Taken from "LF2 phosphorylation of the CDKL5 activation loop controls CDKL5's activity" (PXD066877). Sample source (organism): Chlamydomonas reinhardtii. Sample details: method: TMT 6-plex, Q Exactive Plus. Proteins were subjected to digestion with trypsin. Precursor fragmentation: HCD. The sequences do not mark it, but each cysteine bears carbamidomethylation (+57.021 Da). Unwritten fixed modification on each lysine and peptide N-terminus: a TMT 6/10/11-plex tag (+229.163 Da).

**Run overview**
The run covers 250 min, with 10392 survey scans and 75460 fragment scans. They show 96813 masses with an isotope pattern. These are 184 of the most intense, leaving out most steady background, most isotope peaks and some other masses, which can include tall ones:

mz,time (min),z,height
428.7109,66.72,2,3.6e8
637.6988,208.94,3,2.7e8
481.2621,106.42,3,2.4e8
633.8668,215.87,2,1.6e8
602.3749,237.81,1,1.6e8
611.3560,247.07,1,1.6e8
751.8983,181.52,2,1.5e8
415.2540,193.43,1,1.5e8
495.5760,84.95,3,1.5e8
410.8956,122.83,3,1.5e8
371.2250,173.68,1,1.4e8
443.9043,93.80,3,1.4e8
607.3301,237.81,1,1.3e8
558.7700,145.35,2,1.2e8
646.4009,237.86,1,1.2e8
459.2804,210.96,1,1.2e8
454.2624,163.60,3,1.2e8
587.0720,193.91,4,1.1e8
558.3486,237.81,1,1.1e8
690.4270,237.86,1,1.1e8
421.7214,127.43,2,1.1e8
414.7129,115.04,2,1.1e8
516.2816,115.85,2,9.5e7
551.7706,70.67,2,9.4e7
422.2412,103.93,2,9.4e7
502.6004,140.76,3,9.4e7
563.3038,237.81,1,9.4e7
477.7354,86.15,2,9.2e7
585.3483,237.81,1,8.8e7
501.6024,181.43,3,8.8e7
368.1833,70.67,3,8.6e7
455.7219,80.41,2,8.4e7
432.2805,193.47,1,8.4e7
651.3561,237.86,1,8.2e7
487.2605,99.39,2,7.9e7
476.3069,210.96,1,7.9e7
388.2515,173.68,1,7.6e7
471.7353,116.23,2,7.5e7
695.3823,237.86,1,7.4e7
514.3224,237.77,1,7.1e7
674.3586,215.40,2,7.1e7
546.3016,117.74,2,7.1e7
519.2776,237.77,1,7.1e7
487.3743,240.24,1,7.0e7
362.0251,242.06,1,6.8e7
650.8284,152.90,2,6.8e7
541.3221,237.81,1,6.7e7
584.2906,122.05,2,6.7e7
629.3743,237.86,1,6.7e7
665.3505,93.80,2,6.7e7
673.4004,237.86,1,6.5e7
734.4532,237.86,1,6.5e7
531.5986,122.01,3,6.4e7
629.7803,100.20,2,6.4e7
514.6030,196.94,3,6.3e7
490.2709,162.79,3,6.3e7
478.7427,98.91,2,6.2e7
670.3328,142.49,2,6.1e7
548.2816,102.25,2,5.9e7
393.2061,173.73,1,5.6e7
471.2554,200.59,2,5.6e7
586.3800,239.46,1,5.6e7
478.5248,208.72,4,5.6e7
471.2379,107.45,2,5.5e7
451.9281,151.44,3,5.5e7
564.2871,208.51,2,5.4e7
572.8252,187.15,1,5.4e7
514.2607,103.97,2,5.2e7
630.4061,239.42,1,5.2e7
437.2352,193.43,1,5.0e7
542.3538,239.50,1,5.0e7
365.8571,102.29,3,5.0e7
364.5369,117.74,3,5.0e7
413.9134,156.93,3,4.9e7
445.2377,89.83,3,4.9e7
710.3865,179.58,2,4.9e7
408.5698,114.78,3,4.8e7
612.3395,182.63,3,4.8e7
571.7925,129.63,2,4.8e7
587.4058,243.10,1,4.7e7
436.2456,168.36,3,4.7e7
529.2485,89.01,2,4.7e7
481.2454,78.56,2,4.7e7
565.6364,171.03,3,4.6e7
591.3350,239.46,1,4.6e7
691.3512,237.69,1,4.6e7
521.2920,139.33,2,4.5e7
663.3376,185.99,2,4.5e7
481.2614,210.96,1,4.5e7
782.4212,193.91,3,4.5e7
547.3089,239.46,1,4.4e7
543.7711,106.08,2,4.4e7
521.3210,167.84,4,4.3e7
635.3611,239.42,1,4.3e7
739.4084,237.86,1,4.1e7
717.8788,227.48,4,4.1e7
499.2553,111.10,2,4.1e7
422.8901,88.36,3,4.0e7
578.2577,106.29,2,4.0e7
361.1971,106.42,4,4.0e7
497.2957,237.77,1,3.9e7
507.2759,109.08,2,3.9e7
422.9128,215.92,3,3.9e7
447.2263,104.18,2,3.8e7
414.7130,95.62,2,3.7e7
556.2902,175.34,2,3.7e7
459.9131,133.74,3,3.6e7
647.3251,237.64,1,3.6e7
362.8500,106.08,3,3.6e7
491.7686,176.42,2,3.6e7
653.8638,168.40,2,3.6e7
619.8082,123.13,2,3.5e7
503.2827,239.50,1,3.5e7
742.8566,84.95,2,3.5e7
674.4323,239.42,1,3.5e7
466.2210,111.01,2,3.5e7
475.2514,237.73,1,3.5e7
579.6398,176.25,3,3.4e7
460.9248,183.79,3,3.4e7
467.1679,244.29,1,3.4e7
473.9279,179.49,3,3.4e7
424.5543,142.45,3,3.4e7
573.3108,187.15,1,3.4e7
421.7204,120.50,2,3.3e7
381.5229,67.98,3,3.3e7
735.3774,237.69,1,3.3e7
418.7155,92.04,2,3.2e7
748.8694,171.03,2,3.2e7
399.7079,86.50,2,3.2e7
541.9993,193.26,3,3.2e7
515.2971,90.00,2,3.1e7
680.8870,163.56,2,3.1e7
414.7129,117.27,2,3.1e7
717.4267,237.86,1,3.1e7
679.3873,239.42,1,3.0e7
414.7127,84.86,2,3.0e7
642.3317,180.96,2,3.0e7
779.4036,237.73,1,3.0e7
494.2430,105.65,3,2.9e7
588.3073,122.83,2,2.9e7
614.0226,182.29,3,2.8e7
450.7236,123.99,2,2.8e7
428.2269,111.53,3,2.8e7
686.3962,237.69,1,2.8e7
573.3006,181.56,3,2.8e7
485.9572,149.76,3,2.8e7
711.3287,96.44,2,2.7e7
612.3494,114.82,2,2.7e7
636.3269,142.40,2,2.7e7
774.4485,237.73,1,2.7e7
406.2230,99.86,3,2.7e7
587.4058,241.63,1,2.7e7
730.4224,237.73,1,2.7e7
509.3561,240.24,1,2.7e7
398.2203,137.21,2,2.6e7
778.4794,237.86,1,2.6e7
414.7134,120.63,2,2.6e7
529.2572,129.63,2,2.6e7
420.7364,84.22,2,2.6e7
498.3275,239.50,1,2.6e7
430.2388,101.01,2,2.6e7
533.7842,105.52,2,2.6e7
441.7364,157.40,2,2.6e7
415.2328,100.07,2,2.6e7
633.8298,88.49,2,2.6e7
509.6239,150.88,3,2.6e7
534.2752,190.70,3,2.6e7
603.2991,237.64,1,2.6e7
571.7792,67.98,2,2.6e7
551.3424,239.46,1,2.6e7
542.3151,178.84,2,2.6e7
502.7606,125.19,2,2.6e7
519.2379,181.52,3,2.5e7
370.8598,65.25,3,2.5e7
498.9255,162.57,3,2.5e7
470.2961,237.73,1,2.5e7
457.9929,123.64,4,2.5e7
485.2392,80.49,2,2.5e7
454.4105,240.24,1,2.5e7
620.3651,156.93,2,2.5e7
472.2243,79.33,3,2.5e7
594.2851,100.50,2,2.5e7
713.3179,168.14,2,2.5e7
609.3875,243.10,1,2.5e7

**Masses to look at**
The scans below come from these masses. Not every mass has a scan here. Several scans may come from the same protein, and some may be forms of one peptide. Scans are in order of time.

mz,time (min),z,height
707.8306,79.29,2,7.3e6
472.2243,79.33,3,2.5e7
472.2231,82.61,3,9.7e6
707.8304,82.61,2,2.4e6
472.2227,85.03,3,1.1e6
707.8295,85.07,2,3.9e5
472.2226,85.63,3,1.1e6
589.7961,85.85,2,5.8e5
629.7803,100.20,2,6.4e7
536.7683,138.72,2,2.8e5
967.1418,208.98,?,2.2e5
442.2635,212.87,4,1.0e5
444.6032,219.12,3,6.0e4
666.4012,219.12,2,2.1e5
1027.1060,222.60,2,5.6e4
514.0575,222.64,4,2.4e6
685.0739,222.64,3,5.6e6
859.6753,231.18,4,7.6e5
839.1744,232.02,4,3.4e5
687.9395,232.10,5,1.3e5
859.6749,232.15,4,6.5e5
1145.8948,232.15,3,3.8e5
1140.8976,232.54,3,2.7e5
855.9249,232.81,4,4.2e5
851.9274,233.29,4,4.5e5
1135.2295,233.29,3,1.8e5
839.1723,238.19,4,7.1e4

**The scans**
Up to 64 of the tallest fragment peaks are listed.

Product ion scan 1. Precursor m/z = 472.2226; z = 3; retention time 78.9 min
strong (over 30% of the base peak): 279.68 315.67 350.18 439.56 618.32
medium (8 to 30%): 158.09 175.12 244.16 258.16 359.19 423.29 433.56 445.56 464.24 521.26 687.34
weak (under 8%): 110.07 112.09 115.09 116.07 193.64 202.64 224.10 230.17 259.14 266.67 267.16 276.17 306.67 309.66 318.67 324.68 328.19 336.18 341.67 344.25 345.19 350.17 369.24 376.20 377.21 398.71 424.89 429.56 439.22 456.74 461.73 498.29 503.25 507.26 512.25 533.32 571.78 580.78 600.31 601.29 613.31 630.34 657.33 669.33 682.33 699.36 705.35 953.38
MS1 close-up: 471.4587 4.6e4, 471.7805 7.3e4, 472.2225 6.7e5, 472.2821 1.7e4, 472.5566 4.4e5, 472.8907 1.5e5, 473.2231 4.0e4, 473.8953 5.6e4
Fragment annotation: 175.12: y_1 +R, 276.17: y_2 +T, 377.21: y_3 +T, 464.24: y_4 +S, 521.26: y_5 +G, 618.32: y_6 +P, 309.66: y_6²⁺, 193.64: b_1²⁺ +R, 258.16: b_2²⁺ +E, 630.34: b_3 +D, 315.67: b_3²⁺, 158.09: y_1-NH3, 259.14: y_2-NH3, 503.25: y_5-H2O, 600.31: y_6-H2O, 601.29: y_6-NH3, 687.34: y_7-H3PO4, 498.29: b_2-NH3, 613.31: b_3-NH3, 306.67: b_3-H2O²⁺, 699.36: b_4-H3PO4, 350.18: b_4-H3PO4²⁺, 398.71: b_5-H3PO4²⁺, 571.78: b_9-H3PO4²⁺, 439.56: prec-H3PO4³⁺, 112.09: R-NH3 immonium, 230.17: whole tag
Ranking:
- REDS(ph)PGSTTR, probability 0.99
From: RIB72 protein (CHLRE_02g091700v5, Q8LKK4)

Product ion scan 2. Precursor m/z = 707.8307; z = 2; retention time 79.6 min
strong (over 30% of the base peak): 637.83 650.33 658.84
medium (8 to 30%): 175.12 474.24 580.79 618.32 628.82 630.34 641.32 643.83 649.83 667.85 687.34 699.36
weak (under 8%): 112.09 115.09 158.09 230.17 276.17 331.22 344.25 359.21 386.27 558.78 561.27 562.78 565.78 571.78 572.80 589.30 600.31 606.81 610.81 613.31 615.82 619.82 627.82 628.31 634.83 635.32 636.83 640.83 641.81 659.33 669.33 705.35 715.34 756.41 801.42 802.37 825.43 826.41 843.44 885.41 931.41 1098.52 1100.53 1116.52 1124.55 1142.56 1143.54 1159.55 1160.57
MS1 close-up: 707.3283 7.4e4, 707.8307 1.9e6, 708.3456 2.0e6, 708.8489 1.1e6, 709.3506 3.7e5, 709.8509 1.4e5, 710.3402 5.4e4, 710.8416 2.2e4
Fragment annotation: 175.12: y_1 +R, 331.22: y_2 +R, 359.21: b_1 +E, 474.24: b_2 +D, 561.27: b_3 +S, 715.34: b_5 +PG, 802.37: b_6 +S, 158.09: y_1-NH3, 756.41: y_7-H3PO4, 843.44: y_8-H3PO4, 885.41: b_7-H3PO4, 1142.56: b_9-H3PO4, 571.78: b_9-H3PO4²⁺, 658.84: prec-H3PO4²⁺, 112.09: R-NH3 immonium, 230.17: whole tag
Ranking:
- EDSPGST(ph)TRR, probability 0.50
- EDSPGSTT(ph)RR, probability 0.40
- EDSPGS(ph)TTRR, probability 0.10
The doubt is over which residue is modified.
From: RIB72 protein (CHLRE_02g091700v5, Q8LKK4)

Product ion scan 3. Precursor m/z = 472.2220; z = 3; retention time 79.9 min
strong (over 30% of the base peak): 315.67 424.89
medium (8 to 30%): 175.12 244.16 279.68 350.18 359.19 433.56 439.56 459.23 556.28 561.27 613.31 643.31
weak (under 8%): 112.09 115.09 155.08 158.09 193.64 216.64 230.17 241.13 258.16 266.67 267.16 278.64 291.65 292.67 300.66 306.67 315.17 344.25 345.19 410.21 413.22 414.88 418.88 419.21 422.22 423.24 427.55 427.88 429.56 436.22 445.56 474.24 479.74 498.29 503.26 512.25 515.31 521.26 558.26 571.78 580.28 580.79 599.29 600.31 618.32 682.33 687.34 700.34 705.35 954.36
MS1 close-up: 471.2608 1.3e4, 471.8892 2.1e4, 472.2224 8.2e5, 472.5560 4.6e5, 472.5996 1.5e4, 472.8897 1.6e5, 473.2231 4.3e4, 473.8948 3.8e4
Fragment annotation: 175.12: y_1 +R, 193.64: b_1²⁺ +R, 515.31: b_2 +E, 258.16: b_2²⁺, 315.67: b_3²⁺ +D, 359.19: b_4²⁺ +S, 436.22: b_6²⁺ +PG, 479.74: b_7²⁺ +S, 158.09: y_1-NH3, 503.26: y_5-H3PO4, 600.31: y_6-H3PO4, 300.66: y_6-H3PO4²⁺, 687.34: y_7-H3PO4, 498.29: b_2-NH3, 613.31: b_3-NH3, 306.67: b_3-H2O²⁺, 700.34: b_4-NH3, 350.18: b_4-H2O²⁺, 521.26: b_8-H3PO4²⁺, 571.78: b_9-H3PO4²⁺, 439.56: prec-H3PO4³⁺, 155.08: int. PG, 112.09: R-NH3 immonium, 230.17: whole tag
Ranking:
- REDSPGST(ph)TR, probability 0.40
- REDSPGSTT(ph)R, probability 0.40
- REDS(ph)PGSTTR, probability 0.10
- REDSPGS(ph)TTR, probability 0.10
The doubt is over which residue is modified.
From: RIB72 protein (CHLRE_02g091700v5, Q8LKK4)

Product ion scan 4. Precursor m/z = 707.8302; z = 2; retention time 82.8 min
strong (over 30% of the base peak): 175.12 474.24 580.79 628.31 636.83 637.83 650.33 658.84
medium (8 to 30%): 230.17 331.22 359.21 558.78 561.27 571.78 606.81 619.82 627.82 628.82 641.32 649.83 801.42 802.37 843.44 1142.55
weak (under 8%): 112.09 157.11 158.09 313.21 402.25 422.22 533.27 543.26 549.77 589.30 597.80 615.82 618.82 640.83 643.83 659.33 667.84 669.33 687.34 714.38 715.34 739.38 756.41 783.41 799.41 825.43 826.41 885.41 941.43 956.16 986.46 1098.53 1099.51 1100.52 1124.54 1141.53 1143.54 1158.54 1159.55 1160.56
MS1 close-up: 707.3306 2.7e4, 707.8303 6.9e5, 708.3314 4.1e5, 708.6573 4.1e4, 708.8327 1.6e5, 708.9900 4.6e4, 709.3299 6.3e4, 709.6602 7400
Fragment annotation: 175.12: y_1 +R, 331.22: y_2 +R, 359.21: b_1 +E, 474.24: b_2 +D, 561.27: b_3 +S, 715.34: b_5 +PG, 802.37: b_6 +S, 157.11: y_1-H2O, 158.09: y_1-NH3, 313.21: y_2-H2O, 756.41: y_7-H3PO4, 843.44: y_8-H3PO4, 422.22: y_8-H3PO4²⁺, 543.26: b_3-H2O, 885.41: b_7-H2O, 986.46: b_8-H3PO4, 1142.55: b_9-H3PO4, 571.78: b_9-H3PO4²⁺, 533.27: a_3, 658.84: prec-H3PO4²⁺, 112.09: R-NH3 immonium, 230.17: whole tag
Ranking:
- EDSPGSTT(ph)RR, probability 0.65
- EDSPGST(ph)TRR, probability 0.30
The doubt is over which residue is modified.
From: RIB72 protein (CHLRE_02g091700v5, Q8LKK4)

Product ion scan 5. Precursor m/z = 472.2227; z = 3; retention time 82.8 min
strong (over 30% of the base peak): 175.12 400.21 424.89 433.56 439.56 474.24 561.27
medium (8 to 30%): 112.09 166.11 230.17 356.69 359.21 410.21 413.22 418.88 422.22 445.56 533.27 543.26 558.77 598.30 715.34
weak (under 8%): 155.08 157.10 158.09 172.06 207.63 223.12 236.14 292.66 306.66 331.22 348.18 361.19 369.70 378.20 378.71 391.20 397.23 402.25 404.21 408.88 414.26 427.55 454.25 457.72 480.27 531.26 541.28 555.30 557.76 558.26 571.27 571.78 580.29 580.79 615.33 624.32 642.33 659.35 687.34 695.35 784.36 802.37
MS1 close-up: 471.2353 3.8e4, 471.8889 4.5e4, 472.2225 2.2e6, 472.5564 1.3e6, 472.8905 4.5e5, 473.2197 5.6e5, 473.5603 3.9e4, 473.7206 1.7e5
Fragment annotation: 175.12: y_1 +R, 331.22: y_2 +R, 166.11: y_2²⁺, 359.21: b_1 +E, 474.24: b_2 +D, 561.27: b_3 +S, 715.34: b_5 +PG, 802.37: b_6 +S, 158.09: y_1-NH3, 414.26: y_3-H3PO4, 207.63: y_3-H3PO4²⁺, 659.35: y_6-H3PO4, 378.71: y_7-H3PO4²⁺, 422.22: y_8-H3PO4²⁺, 543.26: b_3-H2O, 784.36: b_6-H2O, 571.78: b_9-H3PO4²⁺, 533.27: a_3, 687.34: a_5, 439.56: prec-H3PO4³⁺, 155.08: int. PG, 112.09: R-NH3 immonium, 230.17: whole tag
Ranking:
- EDSPGSTT(ph)RR, probability 0.95
From: RIB72 protein (CHLRE_02g091700v5, Q8LKK4)

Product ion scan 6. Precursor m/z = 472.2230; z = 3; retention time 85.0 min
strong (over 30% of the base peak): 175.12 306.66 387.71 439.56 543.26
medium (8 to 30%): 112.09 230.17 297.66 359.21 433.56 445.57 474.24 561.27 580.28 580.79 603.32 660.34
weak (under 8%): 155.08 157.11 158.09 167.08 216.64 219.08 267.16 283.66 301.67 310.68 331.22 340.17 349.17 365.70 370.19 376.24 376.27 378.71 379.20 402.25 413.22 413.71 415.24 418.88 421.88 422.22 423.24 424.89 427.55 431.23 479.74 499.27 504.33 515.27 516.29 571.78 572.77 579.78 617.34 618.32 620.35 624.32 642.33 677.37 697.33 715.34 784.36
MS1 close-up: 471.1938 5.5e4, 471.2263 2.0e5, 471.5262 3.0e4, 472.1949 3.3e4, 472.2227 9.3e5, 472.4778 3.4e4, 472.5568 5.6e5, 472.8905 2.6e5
Same precursor as scan 5, but 2 min later. A modification may sit on another residue here, which would move the fragments between the two sites. Recurring here: that scan's b_1, b_2, y_1 and y_2.
Fragment annotation: 175.12: y_1 +R, 331.22: y_2 +R, 216.64: y_3²⁺ +T, 267.16: y_4²⁺ +T, 620.35: y_5 +S, 310.68: y_5²⁺, 677.37: y_6 +G, 387.71: y_7²⁺ +P, 359.21: b_1 +E, 474.24: b_2 +D, 157.11: y_1-H2O, 158.09: y_1-NH3, 415.24: y_3-NH3, 516.29: y_4-NH3, 603.32: y_5-NH3, 301.67: y_5-H2O²⁺, 660.34: y_6-NH3, 378.71: y_7-H2O²⁺, 379.20: y_7-NH3²⁺, 422.22: y_8-H3PO4²⁺, 479.74: y_9-H3PO4²⁺, 543.26: b_3-H3PO4, 697.33: b_5-H3PO4, 784.36: b_6-H3PO4, 571.78: b_9-H3PO4²⁺, 439.56: prec-H3PO4³⁺, 155.08: int. PG, 112.09: R-NH3 immonium, 230.17: whole tag
Ranking:
- EDS(ph)PGSTTRR, probability 0.99
From: RIB72 protein (CHLRE_02g091700v5, Q8LKK4)

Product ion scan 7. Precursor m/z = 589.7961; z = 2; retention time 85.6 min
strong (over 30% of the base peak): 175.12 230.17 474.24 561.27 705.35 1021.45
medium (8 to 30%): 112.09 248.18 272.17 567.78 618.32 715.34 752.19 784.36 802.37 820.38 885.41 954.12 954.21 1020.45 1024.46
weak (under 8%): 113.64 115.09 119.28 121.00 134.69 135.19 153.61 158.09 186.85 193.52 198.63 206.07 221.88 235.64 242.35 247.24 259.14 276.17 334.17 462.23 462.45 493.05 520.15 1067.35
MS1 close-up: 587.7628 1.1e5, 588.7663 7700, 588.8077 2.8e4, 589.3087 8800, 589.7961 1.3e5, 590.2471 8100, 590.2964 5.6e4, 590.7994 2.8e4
Against scan 1, the neutral mass is about 236.07 Da lighter. Shared peaks include scan 1's y_1, y_2 and y_6.
Fragment annotation: 175.12: y_1 +R, 276.17: y_2 +T, 618.32: y_6, 705.35: y_7 +S, 820.38: y_8 +D, 474.24: b_2 +ED, 561.27: b_3 +S, 715.34: b_5 +PG, 802.37: b_6 +S, 158.09: y_1-NH3, 259.14: y_2-NH3, 784.36: b_6-H2O, 885.41: b_7-H2O, 112.09: R-NH3 immonium, 230.17: whole tag
Ranking:
- EDSPGSTTR, probability 0.99
From: RIB72 protein (CHLRE_02g091700v5, Q8LKK4)

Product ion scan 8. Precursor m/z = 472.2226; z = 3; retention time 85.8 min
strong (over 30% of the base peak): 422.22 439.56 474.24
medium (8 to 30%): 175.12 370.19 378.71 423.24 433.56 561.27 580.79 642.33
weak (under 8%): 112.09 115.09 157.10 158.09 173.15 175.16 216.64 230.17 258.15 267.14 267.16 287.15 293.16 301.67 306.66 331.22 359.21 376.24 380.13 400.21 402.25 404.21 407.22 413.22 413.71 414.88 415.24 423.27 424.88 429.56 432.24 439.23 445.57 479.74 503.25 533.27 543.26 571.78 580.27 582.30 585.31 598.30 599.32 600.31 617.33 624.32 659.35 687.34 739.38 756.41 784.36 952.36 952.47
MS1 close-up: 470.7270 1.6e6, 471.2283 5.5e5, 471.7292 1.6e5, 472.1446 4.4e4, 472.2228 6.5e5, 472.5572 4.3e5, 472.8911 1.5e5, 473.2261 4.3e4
Same precursor as scan 5, but 3 min later. A modification may sit on another residue here, which would move the fragments between the two sites. The peaks in common include that scan's b_1, b_2, b_3, y_1 and y_2.
Fragment annotation: 175.12: y_1 +R, 331.22: y_2 +R, 216.64: y_3²⁺ +T, 267.16: y_4²⁺ +T, 359.21: b_1 +E, 474.24: b_2 +D, 561.27: b_3 +S, 158.09: y_1-NH3, 415.24: y_3-NH3, 258.15: y_4-H2O²⁺, 301.67: y_5-H3PO4²⁺, 659.35: y_6-H3PO4, 756.41: y_7-H3PO4, 378.71: y_7-H3PO4²⁺, 422.22: y_8-H3PO4²⁺, 479.74: y_9-H3PO4²⁺, 543.26: b_3-H2O, 784.36: b_6-H3PO4, 571.78: b_9-H3PO4²⁺, 533.27: a_3, 439.56: prec-H3PO4³⁺, 112.09: R-NH3 immonium, 230.17: whole tag
Ranking:
- EDSPGS(ph)TTRR, probability 0.70
- EDSPGST(ph)TRR, probability 0.30
The doubt is over which residue is modified.
From: RIB72 protein (CHLRE_02g091700v5, Q8LKK4)

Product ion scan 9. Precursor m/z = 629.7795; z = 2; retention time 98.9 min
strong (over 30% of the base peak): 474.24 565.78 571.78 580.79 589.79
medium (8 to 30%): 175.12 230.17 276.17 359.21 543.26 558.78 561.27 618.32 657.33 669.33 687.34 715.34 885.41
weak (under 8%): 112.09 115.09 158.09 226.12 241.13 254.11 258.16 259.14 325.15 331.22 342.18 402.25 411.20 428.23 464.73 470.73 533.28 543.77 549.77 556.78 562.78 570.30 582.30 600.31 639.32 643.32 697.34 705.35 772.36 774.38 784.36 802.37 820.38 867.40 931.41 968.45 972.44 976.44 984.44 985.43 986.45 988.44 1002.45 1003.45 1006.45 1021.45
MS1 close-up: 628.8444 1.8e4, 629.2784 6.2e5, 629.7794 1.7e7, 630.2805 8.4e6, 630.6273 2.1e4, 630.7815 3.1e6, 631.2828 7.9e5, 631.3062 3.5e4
Relative to scan 7, this peptide measures about 79.97 Da heavier. Recurring here: that scan's b_2, y_1, y_2 and y_6.
Fragment annotation: 175.12: y_1 +R, 276.17: y_2 +T, 618.32: y_6, 359.21: b_1 +E, 474.24: b_2 +D, 158.09: y_1-NH3, 258.16: y_2-H2O, 259.14: y_2-NH3, 600.31: y_6-H2O, 687.34: y_7-H3PO4, 802.37: y_8-H3PO4, 543.26: b_3-H3PO4, 697.34: b_5-H3PO4, 784.36: b_6-H3PO4, 885.41: b_7-H3PO4, 331.22: a_1, 580.79: prec-H3PO4²⁺, 112.09: R-NH3 immonium, 230.17: whole tag
Ranking:
- EDS(ph)PGSTTR, probability 0.70
- EDSPGS(ph)TTR, probability 0.20
- EDSPGST(ph)TR, probability 0.05
The doubt is over which residue is modified.
From: RIB72 protein (CHLRE_02g091700v5, Q8LKK4)

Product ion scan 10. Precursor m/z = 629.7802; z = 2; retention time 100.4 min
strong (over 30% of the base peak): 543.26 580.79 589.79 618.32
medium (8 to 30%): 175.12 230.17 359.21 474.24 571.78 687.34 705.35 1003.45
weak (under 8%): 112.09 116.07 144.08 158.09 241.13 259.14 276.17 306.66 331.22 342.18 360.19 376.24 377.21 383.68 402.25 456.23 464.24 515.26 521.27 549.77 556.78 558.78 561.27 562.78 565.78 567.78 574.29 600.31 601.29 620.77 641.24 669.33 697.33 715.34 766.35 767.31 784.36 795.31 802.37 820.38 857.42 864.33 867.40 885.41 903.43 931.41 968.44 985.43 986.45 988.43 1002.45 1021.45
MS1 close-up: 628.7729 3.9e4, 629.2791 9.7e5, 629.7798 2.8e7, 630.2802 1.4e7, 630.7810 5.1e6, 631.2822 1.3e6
Compared with scan 7, this peptide measures about 79.97 Da heavier. The peaks in common include scan 7's b_2, y_1, y_2 and y_6. Shifted by that mass: that scan's b_3 to 641.24, b_5 to 795.31.
Fragment annotation: 175.12: y_1 +R, 276.17: y_2 +T, 377.21: y_3 +T, 464.24: y_4 +S, 521.27: y_5 +G, 618.32: y_6 +P, 359.21: b_1 +E, 474.24: b_2 +D, 641.24: b_3 +S(ph), 795.31: b_5 +PG, 158.09: y_1-NH3, 259.14: y_2-NH3, 360.19: y_3-NH3, 600.31: y_6-H2O, 601.29: y_6-NH3, 687.34: y_7-H3PO4, 802.37: y_8-H3PO4, 456.23: b_2-H2O, 543.26: b_3-H3PO4, 697.33: b_5-H3PO4, 784.36: b_6-H3PO4, 864.33: b_6-H2O, 885.41: b_7-H3PO4, 986.45: b_8-H3PO4, 331.22: a_1, 767.31: a_5, 580.79: prec-H3PO4²⁺, 620.77: prec-H2O²⁺, 112.09: R-NH3 immonium, 230.17: whole tag
Ranking:
- EDS(ph)PGSTTR, probability 0.99
From: RIB72 protein (CHLRE_02g091700v5, Q8LKK4)

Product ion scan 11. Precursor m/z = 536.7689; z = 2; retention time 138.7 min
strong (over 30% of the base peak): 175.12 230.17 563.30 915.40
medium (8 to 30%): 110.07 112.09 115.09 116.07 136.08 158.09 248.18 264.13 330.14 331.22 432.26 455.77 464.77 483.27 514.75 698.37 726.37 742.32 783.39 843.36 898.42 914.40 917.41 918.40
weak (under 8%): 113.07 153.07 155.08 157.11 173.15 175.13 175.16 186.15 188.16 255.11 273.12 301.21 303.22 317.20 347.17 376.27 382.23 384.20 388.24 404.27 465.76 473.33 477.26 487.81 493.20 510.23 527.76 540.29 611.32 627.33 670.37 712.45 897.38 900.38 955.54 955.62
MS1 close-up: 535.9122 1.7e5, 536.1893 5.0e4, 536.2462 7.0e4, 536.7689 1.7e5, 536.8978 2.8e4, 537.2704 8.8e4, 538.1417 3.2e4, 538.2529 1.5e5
Fragment annotation: 175.12: y_1 +R, 347.17: y_3 +GD, 510.23: y_4 +Y, 742.32: y_6 +TM, 331.22: b_1 +T, 432.26: b_2 +T, 563.30: b_3 +M, 726.37: b_4 +Y, 783.39: b_5 +G, 898.42: b_6 +D, 157.11: y_1-H2O, 158.09: y_1-NH3, 273.12: y_2-NH3, 330.14: y_3-NH3, 493.20: y_4-NH3, 303.22: a_1, 404.27: a_2, 698.37: a_4, 527.76: prec-H2O²⁺, 112.09: R-NH3 immonium, 136.08: Y immonium, 230.17: whole tag
Ranking:
- TTMYGDR, probability 0.98
From: RIB72 protein (CHLRE_02g091700v5, Q8LKK4)

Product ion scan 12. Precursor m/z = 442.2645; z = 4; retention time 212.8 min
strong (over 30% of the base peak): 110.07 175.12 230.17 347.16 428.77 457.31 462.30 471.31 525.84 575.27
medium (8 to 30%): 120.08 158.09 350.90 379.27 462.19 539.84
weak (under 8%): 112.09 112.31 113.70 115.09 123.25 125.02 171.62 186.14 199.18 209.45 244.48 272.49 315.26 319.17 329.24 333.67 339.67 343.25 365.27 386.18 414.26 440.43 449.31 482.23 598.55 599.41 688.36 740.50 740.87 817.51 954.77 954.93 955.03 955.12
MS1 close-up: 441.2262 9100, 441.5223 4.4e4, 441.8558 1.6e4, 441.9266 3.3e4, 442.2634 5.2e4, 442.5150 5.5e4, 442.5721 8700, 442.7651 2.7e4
Fragment annotation: 175.12: y_1 +R, 347.16: y_3 +GD, 462.19: y_4 +D, 575.27: y_5 +L, 688.36: y_6 +L, 343.25: b_1 +L, 379.27: b_3²⁺ +GK, 471.31: b_5²⁺ +PS, 539.84: b_6²⁺ +H, 158.09: y_1-NH3, 462.30: b_5-H2O²⁺, 315.26: a_1, 110.07: H immonium, 112.09: R-NH3 immonium, 230.17: whole tag
Ranking:
- LGKPSHLLDGDR, probability 0.99
From: RIB72 protein (CHLRE_02g091700v5, Q8LKK4)

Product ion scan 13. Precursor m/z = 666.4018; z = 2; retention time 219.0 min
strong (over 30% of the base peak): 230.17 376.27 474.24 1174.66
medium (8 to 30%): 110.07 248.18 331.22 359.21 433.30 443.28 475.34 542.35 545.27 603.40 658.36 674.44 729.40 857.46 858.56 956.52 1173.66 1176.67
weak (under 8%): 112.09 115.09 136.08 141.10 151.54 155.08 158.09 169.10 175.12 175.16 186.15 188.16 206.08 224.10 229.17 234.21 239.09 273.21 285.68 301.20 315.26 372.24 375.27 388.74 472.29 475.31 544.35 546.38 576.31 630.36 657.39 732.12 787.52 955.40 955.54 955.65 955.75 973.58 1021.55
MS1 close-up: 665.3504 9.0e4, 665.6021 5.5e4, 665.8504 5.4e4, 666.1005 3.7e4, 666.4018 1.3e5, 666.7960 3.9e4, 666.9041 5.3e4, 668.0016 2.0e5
Fragment annotation: 376.27: y_1 +K, 475.34: y_2 +V, 603.40: y_3 +Q, 674.44: y_4 +A, 787.52: y_5 +L, 858.56: y_6 +A, 973.58: y_7 +D, 359.21: b_1 +E, 474.24: b_2 +D, 545.27: b_3 +A, 658.36: b_4 +L, 729.40: b_5 +A, 857.46: b_6 +Q, 956.52: b_7 +V, 331.22: a_1, 630.36: a_4, 657.39: prec-H2O²⁺, 230.17: whole tag
Ranking:
- EDALAQVK, probability 0.99
From: RIB72 protein (CHLRE_02g091700v5, Q8LKK4)

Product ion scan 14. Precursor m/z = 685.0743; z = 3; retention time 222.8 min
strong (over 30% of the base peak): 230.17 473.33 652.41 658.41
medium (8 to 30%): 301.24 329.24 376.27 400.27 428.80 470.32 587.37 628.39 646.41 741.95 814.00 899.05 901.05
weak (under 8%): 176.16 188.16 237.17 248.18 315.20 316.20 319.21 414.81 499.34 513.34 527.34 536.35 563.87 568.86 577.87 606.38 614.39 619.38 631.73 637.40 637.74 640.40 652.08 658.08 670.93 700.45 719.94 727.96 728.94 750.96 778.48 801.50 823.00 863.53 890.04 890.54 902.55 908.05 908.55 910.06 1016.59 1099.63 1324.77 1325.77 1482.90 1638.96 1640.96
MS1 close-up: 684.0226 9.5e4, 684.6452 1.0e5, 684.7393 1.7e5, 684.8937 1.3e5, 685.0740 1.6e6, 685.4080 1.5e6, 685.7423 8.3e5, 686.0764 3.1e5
Fragment annotation: 376.27: y_1 +K, 473.33: y_2 +P, 237.17: y_2²⁺, 587.37: y_3 +N, 700.45: y_4 +L, 801.50: y_5 +T, 902.55: y_6 +T, 1016.59: y_7 +N, 329.24: b_1 +V, 400.27: b_2 +A, 499.34: b_3 +V, 428.80: b_4²⁺ +K, 1099.63: y_8-H3PO4, 728.94: y_9-H3PO4²⁺, 778.48: y_10-H3PO4²⁺, 814.00: y_11-H3PO4²⁺, 470.32: b_5-H3PO4²⁺, 527.34: b_6-H3PO4²⁺, 577.87: b_7-H3PO4²⁺, 628.39: b_8-H3PO4²⁺, 1482.90: b_10-H3PO4, 741.95: b_10-H3PO4²⁺, 301.24: a_1, 652.41: prec-H3PO4³⁺, 230.17: whole tag
Ranking:
- VAVKT(ph)NTTLNPK, probability 0.99
From: RIB72 protein (CHLRE_02g091700v5, Q8LKK4)

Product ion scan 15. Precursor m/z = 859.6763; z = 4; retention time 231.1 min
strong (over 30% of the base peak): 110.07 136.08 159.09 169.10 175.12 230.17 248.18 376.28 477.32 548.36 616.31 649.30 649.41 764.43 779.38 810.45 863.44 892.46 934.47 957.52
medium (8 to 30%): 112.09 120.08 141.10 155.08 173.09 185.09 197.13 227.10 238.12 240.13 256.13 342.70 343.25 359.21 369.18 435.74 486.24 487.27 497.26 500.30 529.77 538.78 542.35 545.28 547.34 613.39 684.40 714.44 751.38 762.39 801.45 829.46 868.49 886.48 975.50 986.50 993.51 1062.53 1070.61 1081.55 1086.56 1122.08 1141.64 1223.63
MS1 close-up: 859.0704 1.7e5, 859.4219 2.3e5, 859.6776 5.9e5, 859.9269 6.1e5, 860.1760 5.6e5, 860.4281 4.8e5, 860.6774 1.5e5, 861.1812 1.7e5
Fragment annotation: 376.28: y_1 +K, 477.32: y_2 +T, 548.36: y_3 +A, 649.41: y_4 +T, 764.43: y_5 +D, 343.25: b_1 +I, 542.35: b_3 +AQ, 613.39: b_4 +A, 714.44: b_5 +T, 829.46: b_6 +D, 886.48: b_7 +G, 957.52: b_8 +A, 1070.61: b_9 +L, 1141.64: b_10 +A, 238.12: int. PAS-H2O, 256.13: int. PAS, 230.17: whole tag
Ranking:
- IAQATDGALASGAMGT(ph)GVLPASM(ox)M(ox)QDTATK, probability 0.35
- IAQATDGALAS(ph)GAM(ox)GTGVLPASM(ox)MQDTATK, probability 0.15
- IAQATDGALASGAM(ox)GTGVLPAS(ph)M(ox)MQDTATK, probability 0.15
- IAQATDGALASGAM(ox)GT(ph)GVLPASMM(ox)QDTATK, probability 0.15
- another sequence or form, probability 0.20
The doubt is over which residue is modified.
From: RIB72 protein (CHLRE_02g091700v5, Q8LKK4), if the peptide is right
Probably co-isolated: EQEYLTT(ph)ASLTNSRPSTALQATLYSHSR, charge 4, m/z 859.43; its peaks: 175.12: y_1, 486.24: y_4, 487.27: b_2, 616.31: b_3, 649.30: y_5, 762.39: y_6, 779.38: b_4, 863.44: y_7, 892.46: b_5, 934.47: y_8, 993.51: b_6, 1062.53: y_9

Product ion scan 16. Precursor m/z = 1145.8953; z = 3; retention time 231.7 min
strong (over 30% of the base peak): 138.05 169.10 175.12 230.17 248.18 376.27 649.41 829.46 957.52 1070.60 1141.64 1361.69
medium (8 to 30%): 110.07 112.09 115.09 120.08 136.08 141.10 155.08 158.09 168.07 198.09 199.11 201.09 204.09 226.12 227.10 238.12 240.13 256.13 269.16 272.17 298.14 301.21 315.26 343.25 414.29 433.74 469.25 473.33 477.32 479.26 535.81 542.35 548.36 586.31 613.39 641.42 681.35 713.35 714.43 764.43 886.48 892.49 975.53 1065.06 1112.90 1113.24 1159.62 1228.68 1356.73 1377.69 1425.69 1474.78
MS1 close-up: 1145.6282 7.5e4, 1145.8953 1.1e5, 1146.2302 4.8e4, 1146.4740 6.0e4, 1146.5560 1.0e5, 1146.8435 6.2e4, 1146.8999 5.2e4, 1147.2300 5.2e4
Fragment annotation: 376.27: y_1 +K, 477.32: y_2 +T, 548.36: y_3 +A, 649.41: y_4 +T, 764.43: y_5 +D, 892.49: y_6 +Q, 1425.69: y_11, 713.35: y_11²⁺, 343.25: b_1 +I, 414.29: b_2 +A, 542.35: b_3 +Q, 613.39: b_4 +A, 714.43: b_5 +T, 829.46: b_6 +D, 886.48: b_7 +G, 957.52: b_8 +A, 1070.60: b_9 +L, 1141.64: b_10 +A, 1228.68: b_11 +S, 1356.73: b_13 +GA, 975.53: y_7-CH4SO, 1361.69: y_11-CH4SO, 681.35: y_11-CH4SO²⁺, 1474.78: y_12-CH4SO, 315.26: a_1, 1113.24: prec-H3PO4³⁺, 141.10: int. PA-CO, 169.10: int. PA, 238.12: int. PAS-H2O, 256.13: int. PAS, 230.17: whole tag
Ranking:
- IAQATDGALASGAM(ox)GT(ph)GVLPASMM(ox)QDTATK, probability 0.50
- IAQATDGALASGAM(ox)GT(ph)GVLPASM(ox)MQDTATK, probability 0.50
The doubt is over which residue is modified.
From: RIB72 protein (CHLRE_02g091700v5, Q8LKK4)

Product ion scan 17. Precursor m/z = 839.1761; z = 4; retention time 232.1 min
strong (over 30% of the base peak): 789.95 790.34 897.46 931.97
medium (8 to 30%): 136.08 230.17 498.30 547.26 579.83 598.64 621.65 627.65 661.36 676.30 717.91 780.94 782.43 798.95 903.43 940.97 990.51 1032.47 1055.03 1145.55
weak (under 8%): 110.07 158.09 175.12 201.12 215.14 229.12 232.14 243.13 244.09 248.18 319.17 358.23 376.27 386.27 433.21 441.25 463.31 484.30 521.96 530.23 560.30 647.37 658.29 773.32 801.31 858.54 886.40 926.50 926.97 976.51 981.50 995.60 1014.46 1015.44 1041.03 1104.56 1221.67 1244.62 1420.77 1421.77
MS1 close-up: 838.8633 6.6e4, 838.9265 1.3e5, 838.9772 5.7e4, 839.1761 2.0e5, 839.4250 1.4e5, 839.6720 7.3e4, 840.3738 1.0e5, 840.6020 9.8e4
Fragment annotation: 175.12: y_1 +R, 232.14: y_2 +G, 319.17: y_3 +S, 433.21: y_4 +N, 547.26: y_5 +N, 676.30: y_6 +E, 790.34: y_7 +N, 903.43: y_8 +I, 1032.47: y_9 +E, 1145.55: y_10 +L, 1244.62: y_11 +V, 386.27: b_1 +R, 858.54: b_5, 995.60: b_6 +H, 498.30: b_6²⁺, 579.83: b_7²⁺ +Y, 661.36: b_8²⁺ +Y, 441.25: b_8³⁺, 717.91: b_9²⁺ +L, 782.43: b_10²⁺ +E, 521.96: b_10³⁺, 560.30: b_11³⁺ +D, 897.46: b_12²⁺ +D, 598.64: b_12³⁺, 940.97: b_13²⁺ +S, 627.65: b_13³⁺, 990.51: b_14²⁺ +V, 1055.03: b_15²⁺ +E, 1104.56: b_16²⁺ +V, 158.09: y_1-NH3, 530.23: y_5-NH3, 658.29: y_6-H2O, 773.32: y_7-NH3, 886.40: y_8-NH3, 1014.46: y_9-H2O, 1015.44: y_9-NH3, 931.97: b_13-H2O²⁺, 981.50: b_14-H2O²⁺, 201.12: int. VE-CO, 215.14: int. LE-CO, 229.12: int. VE, 243.13: int. LE, 244.09: int. NE, 110.07: H immonium, 136.08: Y immonium, 230.17: whole tag
Ranking:
- RPYVLHYYLEDDSVEVLEINENNSGR as its M+1 isotope, probability 0.99
From: RIB72 protein (CHLRE_02g091700v5, Q8LKK4)

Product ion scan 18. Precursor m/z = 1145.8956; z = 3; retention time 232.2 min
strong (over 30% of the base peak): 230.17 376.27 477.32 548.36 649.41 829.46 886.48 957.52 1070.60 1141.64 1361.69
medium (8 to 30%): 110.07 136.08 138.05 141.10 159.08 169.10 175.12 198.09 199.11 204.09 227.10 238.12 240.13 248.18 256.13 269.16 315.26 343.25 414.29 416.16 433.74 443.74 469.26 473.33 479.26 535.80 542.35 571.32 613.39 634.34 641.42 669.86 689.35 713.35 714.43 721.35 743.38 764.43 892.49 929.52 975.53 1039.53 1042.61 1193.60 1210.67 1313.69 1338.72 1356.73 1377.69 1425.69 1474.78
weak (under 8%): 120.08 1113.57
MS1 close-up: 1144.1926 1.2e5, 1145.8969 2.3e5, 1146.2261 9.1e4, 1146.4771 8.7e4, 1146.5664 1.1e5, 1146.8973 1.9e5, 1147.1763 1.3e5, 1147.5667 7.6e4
Fragment annotation: 376.27: y_1 +K, 477.32: y_2 +T, 548.36: y_3 +A, 649.41: y_4 +T, 764.43: y_5 +D, 892.49: y_6 +Q, 1039.53: y_7 +M(ox), 1425.69: y_11, 713.35: y_11²⁺, 343.25: b_1 +I, 414.29: b_2 +A, 542.35: b_3 +Q, 613.39: b_4 +A, 714.43: b_5 +T, 829.46: b_6 +D, 886.48: b_7 +G, 957.52: b_8 +A, 1070.60: b_9 +L, 1141.64: b_10 +A, 975.53: y_7-CH4SO, 1193.60: y_9-CH4SO, 1361.69: y_11-CH4SO, 1474.78: y_12-CH4SO, 1210.67: b_11-H3PO4, 1338.72: b_13-H3PO4, 315.26: a_1, 929.52: a_8, 1042.61: a_9, 141.10: int. PA-CO, 159.08: int. GT, 169.10: int. PA, 238.12: int. PAS-H2O, 256.13: int. PAS, 230.17: whole tag
Ranking:
- IAQATDGALAS(ph)GAM(ox)GTGVLPASMM(ox)QDTATK, probability 0.98
From: RIB72 protein (CHLRE_02g091700v5, Q8LKK4)

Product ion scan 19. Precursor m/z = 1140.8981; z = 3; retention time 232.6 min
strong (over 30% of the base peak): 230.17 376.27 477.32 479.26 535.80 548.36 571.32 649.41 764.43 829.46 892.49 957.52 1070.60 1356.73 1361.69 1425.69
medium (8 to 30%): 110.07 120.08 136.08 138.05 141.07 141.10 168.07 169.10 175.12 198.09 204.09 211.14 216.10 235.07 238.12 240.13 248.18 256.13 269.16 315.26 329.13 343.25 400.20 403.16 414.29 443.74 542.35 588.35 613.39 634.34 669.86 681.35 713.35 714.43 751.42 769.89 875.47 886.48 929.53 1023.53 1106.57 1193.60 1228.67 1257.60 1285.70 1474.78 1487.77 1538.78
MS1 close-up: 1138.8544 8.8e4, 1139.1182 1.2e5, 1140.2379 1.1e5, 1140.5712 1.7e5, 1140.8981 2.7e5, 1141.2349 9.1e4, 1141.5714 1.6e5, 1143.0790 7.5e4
Fragment annotation: 376.27: y_1 +K, 477.32: y_2 +T, 548.36: y_3 +A, 649.41: y_4 +T, 764.43: y_5 +D, 892.49: y_6 +Q, 1023.53: y_7 +M, 1257.60: y_9 +SM(ox), 1425.69: y_11 +PA, 713.35: y_11²⁺, 1538.78: y_12 +L, 769.89: y_12²⁺, 343.25: b_1 +I, 414.29: b_2 +A, 542.35: b_3 +Q, 613.39: b_4 +A, 714.43: b_5 +T, 829.46: b_6 +D, 886.48: b_7 +G, 957.52: b_8 +A, 1070.60: b_9 +L, 1228.67: b_11 +AS, 1285.70: b_12 +G, 1356.73: b_13 +A, 1487.77: b_14 +M, 875.47: y_6-NH3, 1106.57: y_8-CH4SO, 1193.60: y_9-CH4SO, 1361.69: y_11-CH4SO, 681.35: y_11-CH4SO²⁺, 1474.78: y_12-CH4SO, 315.26: a_1, 929.53: a_8, 141.10: int. PA-CO, 169.10: int. PA, 198.09: int. ASG-H2O, 211.14: int. LP, 216.10: int. ASG, 235.07: int. SM(ox), 238.12: int. PAS-H2O, 256.13: int. PAS, 403.16: int. PASM(ox), 230.17: whole tag
Ranking:
- IAQATDGALASGAMGT(ph)GVLPASM(ox)MQDTATK as its M+1 isotope, probability 0.95
From: RIB72 protein (CHLRE_02g091700v5, Q8LKK4)

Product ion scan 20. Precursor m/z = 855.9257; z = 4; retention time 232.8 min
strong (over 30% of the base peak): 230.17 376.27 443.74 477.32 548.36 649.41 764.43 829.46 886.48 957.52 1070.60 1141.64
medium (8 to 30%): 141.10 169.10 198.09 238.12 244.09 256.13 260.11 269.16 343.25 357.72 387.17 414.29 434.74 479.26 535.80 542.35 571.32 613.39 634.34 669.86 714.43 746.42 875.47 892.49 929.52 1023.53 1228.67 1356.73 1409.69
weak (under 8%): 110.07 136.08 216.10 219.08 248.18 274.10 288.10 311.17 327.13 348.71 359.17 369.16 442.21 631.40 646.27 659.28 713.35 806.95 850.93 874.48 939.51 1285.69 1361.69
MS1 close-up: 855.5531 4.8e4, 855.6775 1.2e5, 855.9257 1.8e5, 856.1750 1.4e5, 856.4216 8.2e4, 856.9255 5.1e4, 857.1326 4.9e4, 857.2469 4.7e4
Fragment annotation: 376.27: y_1 +K, 477.32: y_2 +T, 548.36: y_3 +A, 649.41: y_4 +T, 764.43: y_5 +D, 892.49: y_6 +Q, 1023.53: y_7 +M, 1409.69: y_11, 343.25: b_1 +I, 414.29: b_2 +A, 542.35: b_3 +Q, 613.39: b_4 +A, 714.43: b_5 +T, 829.46: b_6 +D, 886.48: b_7 +G, 957.52: b_8 +A, 1070.60: b_9 +L, 1141.64: b_10 +A, 1228.67: b_11 +S, 1285.69: b_12 +G, 1356.73: b_13 +A, 631.40: y_4-H2O, 746.42: y_5-H2O, 874.48: y_6-H2O, 875.47: y_6-NH3, 939.51: b_8-H2O, 929.52: a_8, 141.10: int. PA-CO, 169.10: int. PA, 198.09: int. ASG-H2O, 216.10: int. ASG, 219.08: int. AM(ox), 238.12: int. PAS-H2O, 244.09: int. QD, 256.13: int. PAS, 260.11: int. MQ, 274.10: int. TDG, 387.17: int. PASM, 646.27: int. PASMMQ, 230.17: whole tag
Ranking:
- IAQATDGALASGAM(ox)GT(ph)GVLPASMMQDTATK as its M+1 isotope, probability 0.80
- IAQATDGALASGAMGT(ph)GVLPASM(ox)MQDTATK as its M+1 isotope, probability 0.10
- IAQATDGALAS(ph)GAM(ox)GTGVLPASMMQDTATK as its M+1 isotope, probability 0.05
The doubt is over which residue is modified.
From: RIB72 protein (CHLRE_02g091700v5, Q8LKK4)

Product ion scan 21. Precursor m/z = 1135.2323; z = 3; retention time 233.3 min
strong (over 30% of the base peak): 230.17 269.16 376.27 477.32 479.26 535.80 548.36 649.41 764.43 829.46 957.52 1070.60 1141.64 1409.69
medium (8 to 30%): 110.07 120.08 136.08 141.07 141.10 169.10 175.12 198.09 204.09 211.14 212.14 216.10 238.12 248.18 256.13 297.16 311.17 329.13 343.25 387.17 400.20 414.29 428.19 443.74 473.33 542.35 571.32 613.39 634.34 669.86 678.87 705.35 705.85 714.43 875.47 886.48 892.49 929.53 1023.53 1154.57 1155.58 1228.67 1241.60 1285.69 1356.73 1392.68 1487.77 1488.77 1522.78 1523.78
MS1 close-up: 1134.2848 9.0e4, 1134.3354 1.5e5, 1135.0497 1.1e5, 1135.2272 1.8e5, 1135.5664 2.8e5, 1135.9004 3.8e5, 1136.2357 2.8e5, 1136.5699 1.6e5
Against scan 18, this peptide measures about 31.99 Da lighter. Shared peaks include scan 18's b_9, b_10, y_1, y_2, y_3, y_4, y_5 and y_6.
Fragment annotation: 376.27: y_1 +K, 477.32: y_2 +T, 548.36: y_3 +A, 649.41: y_4 +T, 764.43: y_5 +D, 892.49: y_6 +Q, 1023.53: y_7 +M, 1154.57: y_8 +M, 1241.60: y_9 +S, 1409.69: y_11 +PA, 705.35: y_11²⁺, 1522.78: y_12 +L, 343.25: b_1 +I, 414.29: b_2 +A, 542.35: b_3 +Q, 613.39: b_4 +A, 714.43: b_5 +T, 829.46: b_6 +D, 886.48: b_7 +G, 957.52: b_8 +A, 1070.60: b_9 +L, 1141.64: b_10 +A, 1228.67: b_11 +S, 1285.69: b_12 +G, 1356.73: b_13 +A, 1487.77: b_14 +M, 875.47: y_6-NH3, 929.53: a_8, 141.10: int. PA-CO, 169.10: int. PA, 198.09: int. ASG-H2O, 211.14: int. LP, 216.10: int. ASG, 238.12: int. PAS-H2O, 256.13: int. PAS, 387.17: int. PASM, 230.17: whole tag, 705.85: y_11²⁺+i, 1155.58: y_8+i, 1488.77: b_14+i, 1523.78: y_12+i
Ranking:
- IAQATDGALASGAMGT(ph)GVLPASMMQDTATK, probability 0.99
From: RIB72 protein (CHLRE_02g091700v5, Q8LKK4)

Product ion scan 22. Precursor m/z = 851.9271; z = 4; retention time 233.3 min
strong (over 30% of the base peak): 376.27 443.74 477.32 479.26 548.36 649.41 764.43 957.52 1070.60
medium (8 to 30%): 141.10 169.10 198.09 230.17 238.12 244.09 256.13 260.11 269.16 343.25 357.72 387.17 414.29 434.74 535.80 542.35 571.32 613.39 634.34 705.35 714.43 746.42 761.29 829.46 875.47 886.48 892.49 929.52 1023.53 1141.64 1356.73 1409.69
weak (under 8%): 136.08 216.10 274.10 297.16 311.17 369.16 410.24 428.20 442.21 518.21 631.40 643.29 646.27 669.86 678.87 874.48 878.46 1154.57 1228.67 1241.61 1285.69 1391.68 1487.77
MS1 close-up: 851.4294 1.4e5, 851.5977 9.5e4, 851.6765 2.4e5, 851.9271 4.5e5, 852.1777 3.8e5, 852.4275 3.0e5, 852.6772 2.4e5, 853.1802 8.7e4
Fragment annotation: 376.27: y_1 +K, 477.32: y_2 +T, 548.36: y_3 +A, 649.41: y_4 +T, 764.43: y_5 +D, 892.49: y_6 +Q, 1023.53: y_7 +M, 1154.57: y_8 +M, 1241.61: y_9 +S, 1409.69: y_11 +PA, 705.35: y_11²⁺, 343.25: b_1 +I, 414.29: b_2 +A, 542.35: b_3 +Q, 613.39: b_4 +A, 714.43: b_5 +T, 829.46: b_6 +D, 886.48: b_7 +G, 957.52: b_8 +A, 1070.60: b_9 +L, 1141.64: b_10 +A, 1228.67: b_11 +S, 1285.69: b_12 +G, 1356.73: b_13 +A, 1487.77: b_14 +M, 631.40: y_4-H2O, 746.42: y_5-H2O, 874.48: y_6-H2O, 875.47: y_6-NH3, 1391.68: y_11-H2O, 929.52: a_8, 141.10: int. PA-CO, 169.10: int. PA, 198.09: int. ASG-H2O, 216.10: int. ASG, 238.12: int. PAS-H2O, 244.09: int. QD, 256.13: int. PAS, 260.11: int. MQ, 274.10: int. TDG, 387.17: int. PASM, 518.21: int. PASMM, 646.27: int. PASMMQ, 230.17: whole tag
Ranking:
- IAQATDGALASGAMGT(ph)GVLPASMMQDTATK as its M+1 isotope, probability 0.99
From: RIB72 protein (CHLRE_02g091700v5, Q8LKK4)

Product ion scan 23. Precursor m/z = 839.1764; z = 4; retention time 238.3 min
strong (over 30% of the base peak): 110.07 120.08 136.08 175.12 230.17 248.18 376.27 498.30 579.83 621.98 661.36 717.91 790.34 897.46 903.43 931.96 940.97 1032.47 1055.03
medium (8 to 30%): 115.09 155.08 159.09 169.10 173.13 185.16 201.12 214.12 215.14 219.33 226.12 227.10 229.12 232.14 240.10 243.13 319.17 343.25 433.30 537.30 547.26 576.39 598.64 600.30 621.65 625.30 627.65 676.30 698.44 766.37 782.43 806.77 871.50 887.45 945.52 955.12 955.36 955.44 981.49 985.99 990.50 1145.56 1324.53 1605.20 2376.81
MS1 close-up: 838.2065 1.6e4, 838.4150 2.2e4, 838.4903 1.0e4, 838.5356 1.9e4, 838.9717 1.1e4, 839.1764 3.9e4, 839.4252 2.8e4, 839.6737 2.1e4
Fragment annotation: 175.12: y_1 +R, 232.14: y_2 +G, 319.17: y_3 +S, 547.26: y_5 +NN, 676.30: y_6 +E, 790.34: y_7 +N, 903.43: y_8 +I, 1032.47: y_9 +E, 1145.56: y_10 +L, 498.30: b_6²⁺, 579.83: b_7²⁺ +Y, 661.36: b_8²⁺ +Y, 717.91: b_9²⁺ +L, 782.43: b_10²⁺ +E, 897.46: b_12²⁺ +DD, 598.64: b_12³⁺, 940.97: b_13²⁺ +S, 627.65: b_13³⁺, 990.50: b_14²⁺ +V, 1055.03: b_15²⁺ +E, 931.96: b_13-H2O²⁺, 981.49: b_14-H2O²⁺, 201.12: int. VE-CO, 215.14: int. LE-CO, 229.12: int. VE, 243.13: int. LE, 110.07: H immonium, 136.08: Y immonium, 230.17: whole tag
Ranking:
- RPYVLHYYLEDDSVEVLEINENNSGR as its M+1 isotope, probability 0.99
From: RIB72 protein (CHLRE_02g091700v5, Q8LKK4)

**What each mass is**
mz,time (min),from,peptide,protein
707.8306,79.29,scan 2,EDSPGST(ph)TRR (site uncertain),RIB72 protein (Q8LKK4)
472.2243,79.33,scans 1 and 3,REDS(ph)PGSTTR,RIB72 protein (Q8LKK4)
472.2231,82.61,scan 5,EDSPGSTT(ph)RR,RIB72 protein (Q8LKK4)
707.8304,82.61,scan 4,EDSPGSTT(ph)RR (site uncertain),RIB72 protein (Q8LKK4)
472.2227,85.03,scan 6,EDS(ph)PGSTTRR,RIB72 protein (Q8LKK4)
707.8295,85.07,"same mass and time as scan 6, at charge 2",EDS(ph)PGSTTRR,RIB72 protein (Q8LKK4)
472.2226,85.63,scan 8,EDSPGS(ph)TTRR (site uncertain),RIB72 protein (Q8LKK4)
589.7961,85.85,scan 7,EDSPGSTTR,RIB72 protein (Q8LKK4)
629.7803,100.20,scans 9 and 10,EDS(ph)PGSTTR,RIB72 protein (Q8LKK4)
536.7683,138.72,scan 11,TTMYGDR,RIB72 protein (Q8LKK4)
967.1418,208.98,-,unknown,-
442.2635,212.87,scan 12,LGKPSHLLDGDR,RIB72 protein (Q8LKK4)
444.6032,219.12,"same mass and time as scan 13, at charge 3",EDALAQVK,RIB72 protein (Q8LKK4)
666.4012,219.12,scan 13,EDALAQVK,RIB72 protein (Q8LKK4)
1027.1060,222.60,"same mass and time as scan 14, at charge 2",VAVKT(ph)NTTLNPK,RIB72 protein (Q8LKK4)
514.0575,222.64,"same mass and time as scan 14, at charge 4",VAVKT(ph)NTTLNPK,RIB72 protein (Q8LKK4)
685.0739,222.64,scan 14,VAVKT(ph)NTTLNPK,RIB72 protein (Q8LKK4)
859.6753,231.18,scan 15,IAQATDGALASGAMGT(ph)GVLPASM(ox)M(ox)QDTATK (only a guess),"RIB72 protein (Q8LKK4), if the peptide is right"
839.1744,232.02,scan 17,RPYVLHYYLEDDSVEVLEINENNSGR as its M+1 isotope,RIB72 protein (Q8LKK4)
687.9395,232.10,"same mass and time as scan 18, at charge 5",IAQATDGALAS(ph)GAM(ox)GTGVLPASMM(ox)QDTATK,RIB72 protein (Q8LKK4)
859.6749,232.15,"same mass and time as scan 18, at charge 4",IAQATDGALAS(ph)GAM(ox)GTGVLPASMM(ox)QDTATK,RIB72 protein (Q8LKK4)
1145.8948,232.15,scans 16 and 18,IAQATDGALAS(ph)GAM(ox)GTGVLPASMM(ox)QDTATK,RIB72 protein (Q8LKK4)
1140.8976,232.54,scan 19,IAQATDGALASGAMGT(ph)GVLPASM(ox)MQDTATK as its M+1 isotope,RIB72 protein (Q8LKK4)
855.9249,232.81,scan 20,IAQATDGALASGAM(ox)GT(ph)GVLPASMMQDTATK as its M+1 isotope (site uncertain),RIB72 protein (Q8LKK4)
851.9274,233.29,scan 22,IAQATDGALASGAMGT(ph)GVLPASMMQDTATK as its M+1 isotope,RIB72 protein (Q8LKK4)
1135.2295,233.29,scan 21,IAQATDGALASGAMGT(ph)GVLPASMMQDTATK,RIB72 protein (Q8LKK4)
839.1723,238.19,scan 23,RPYVLHYYLEDDSVEVLEINENNSGR as its M+1 isotope,RIB72 protein (Q8LKK4)

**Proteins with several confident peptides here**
- Scans 1, 2, 3, 4, 5, 6, 7, 8, 9, 10, 11, 12, 13, 14, 16, 17, 18, 19, 20, 21, 22 and 23: 9 peptides of RIB72 protein (CHLRE_02g091700v5, Q8LKK4). These scans cover residues 42-49, 55-84, 228-238, 250-261, 283-315 and 330-341 of its 635 residues. Scan 15 may belong here too.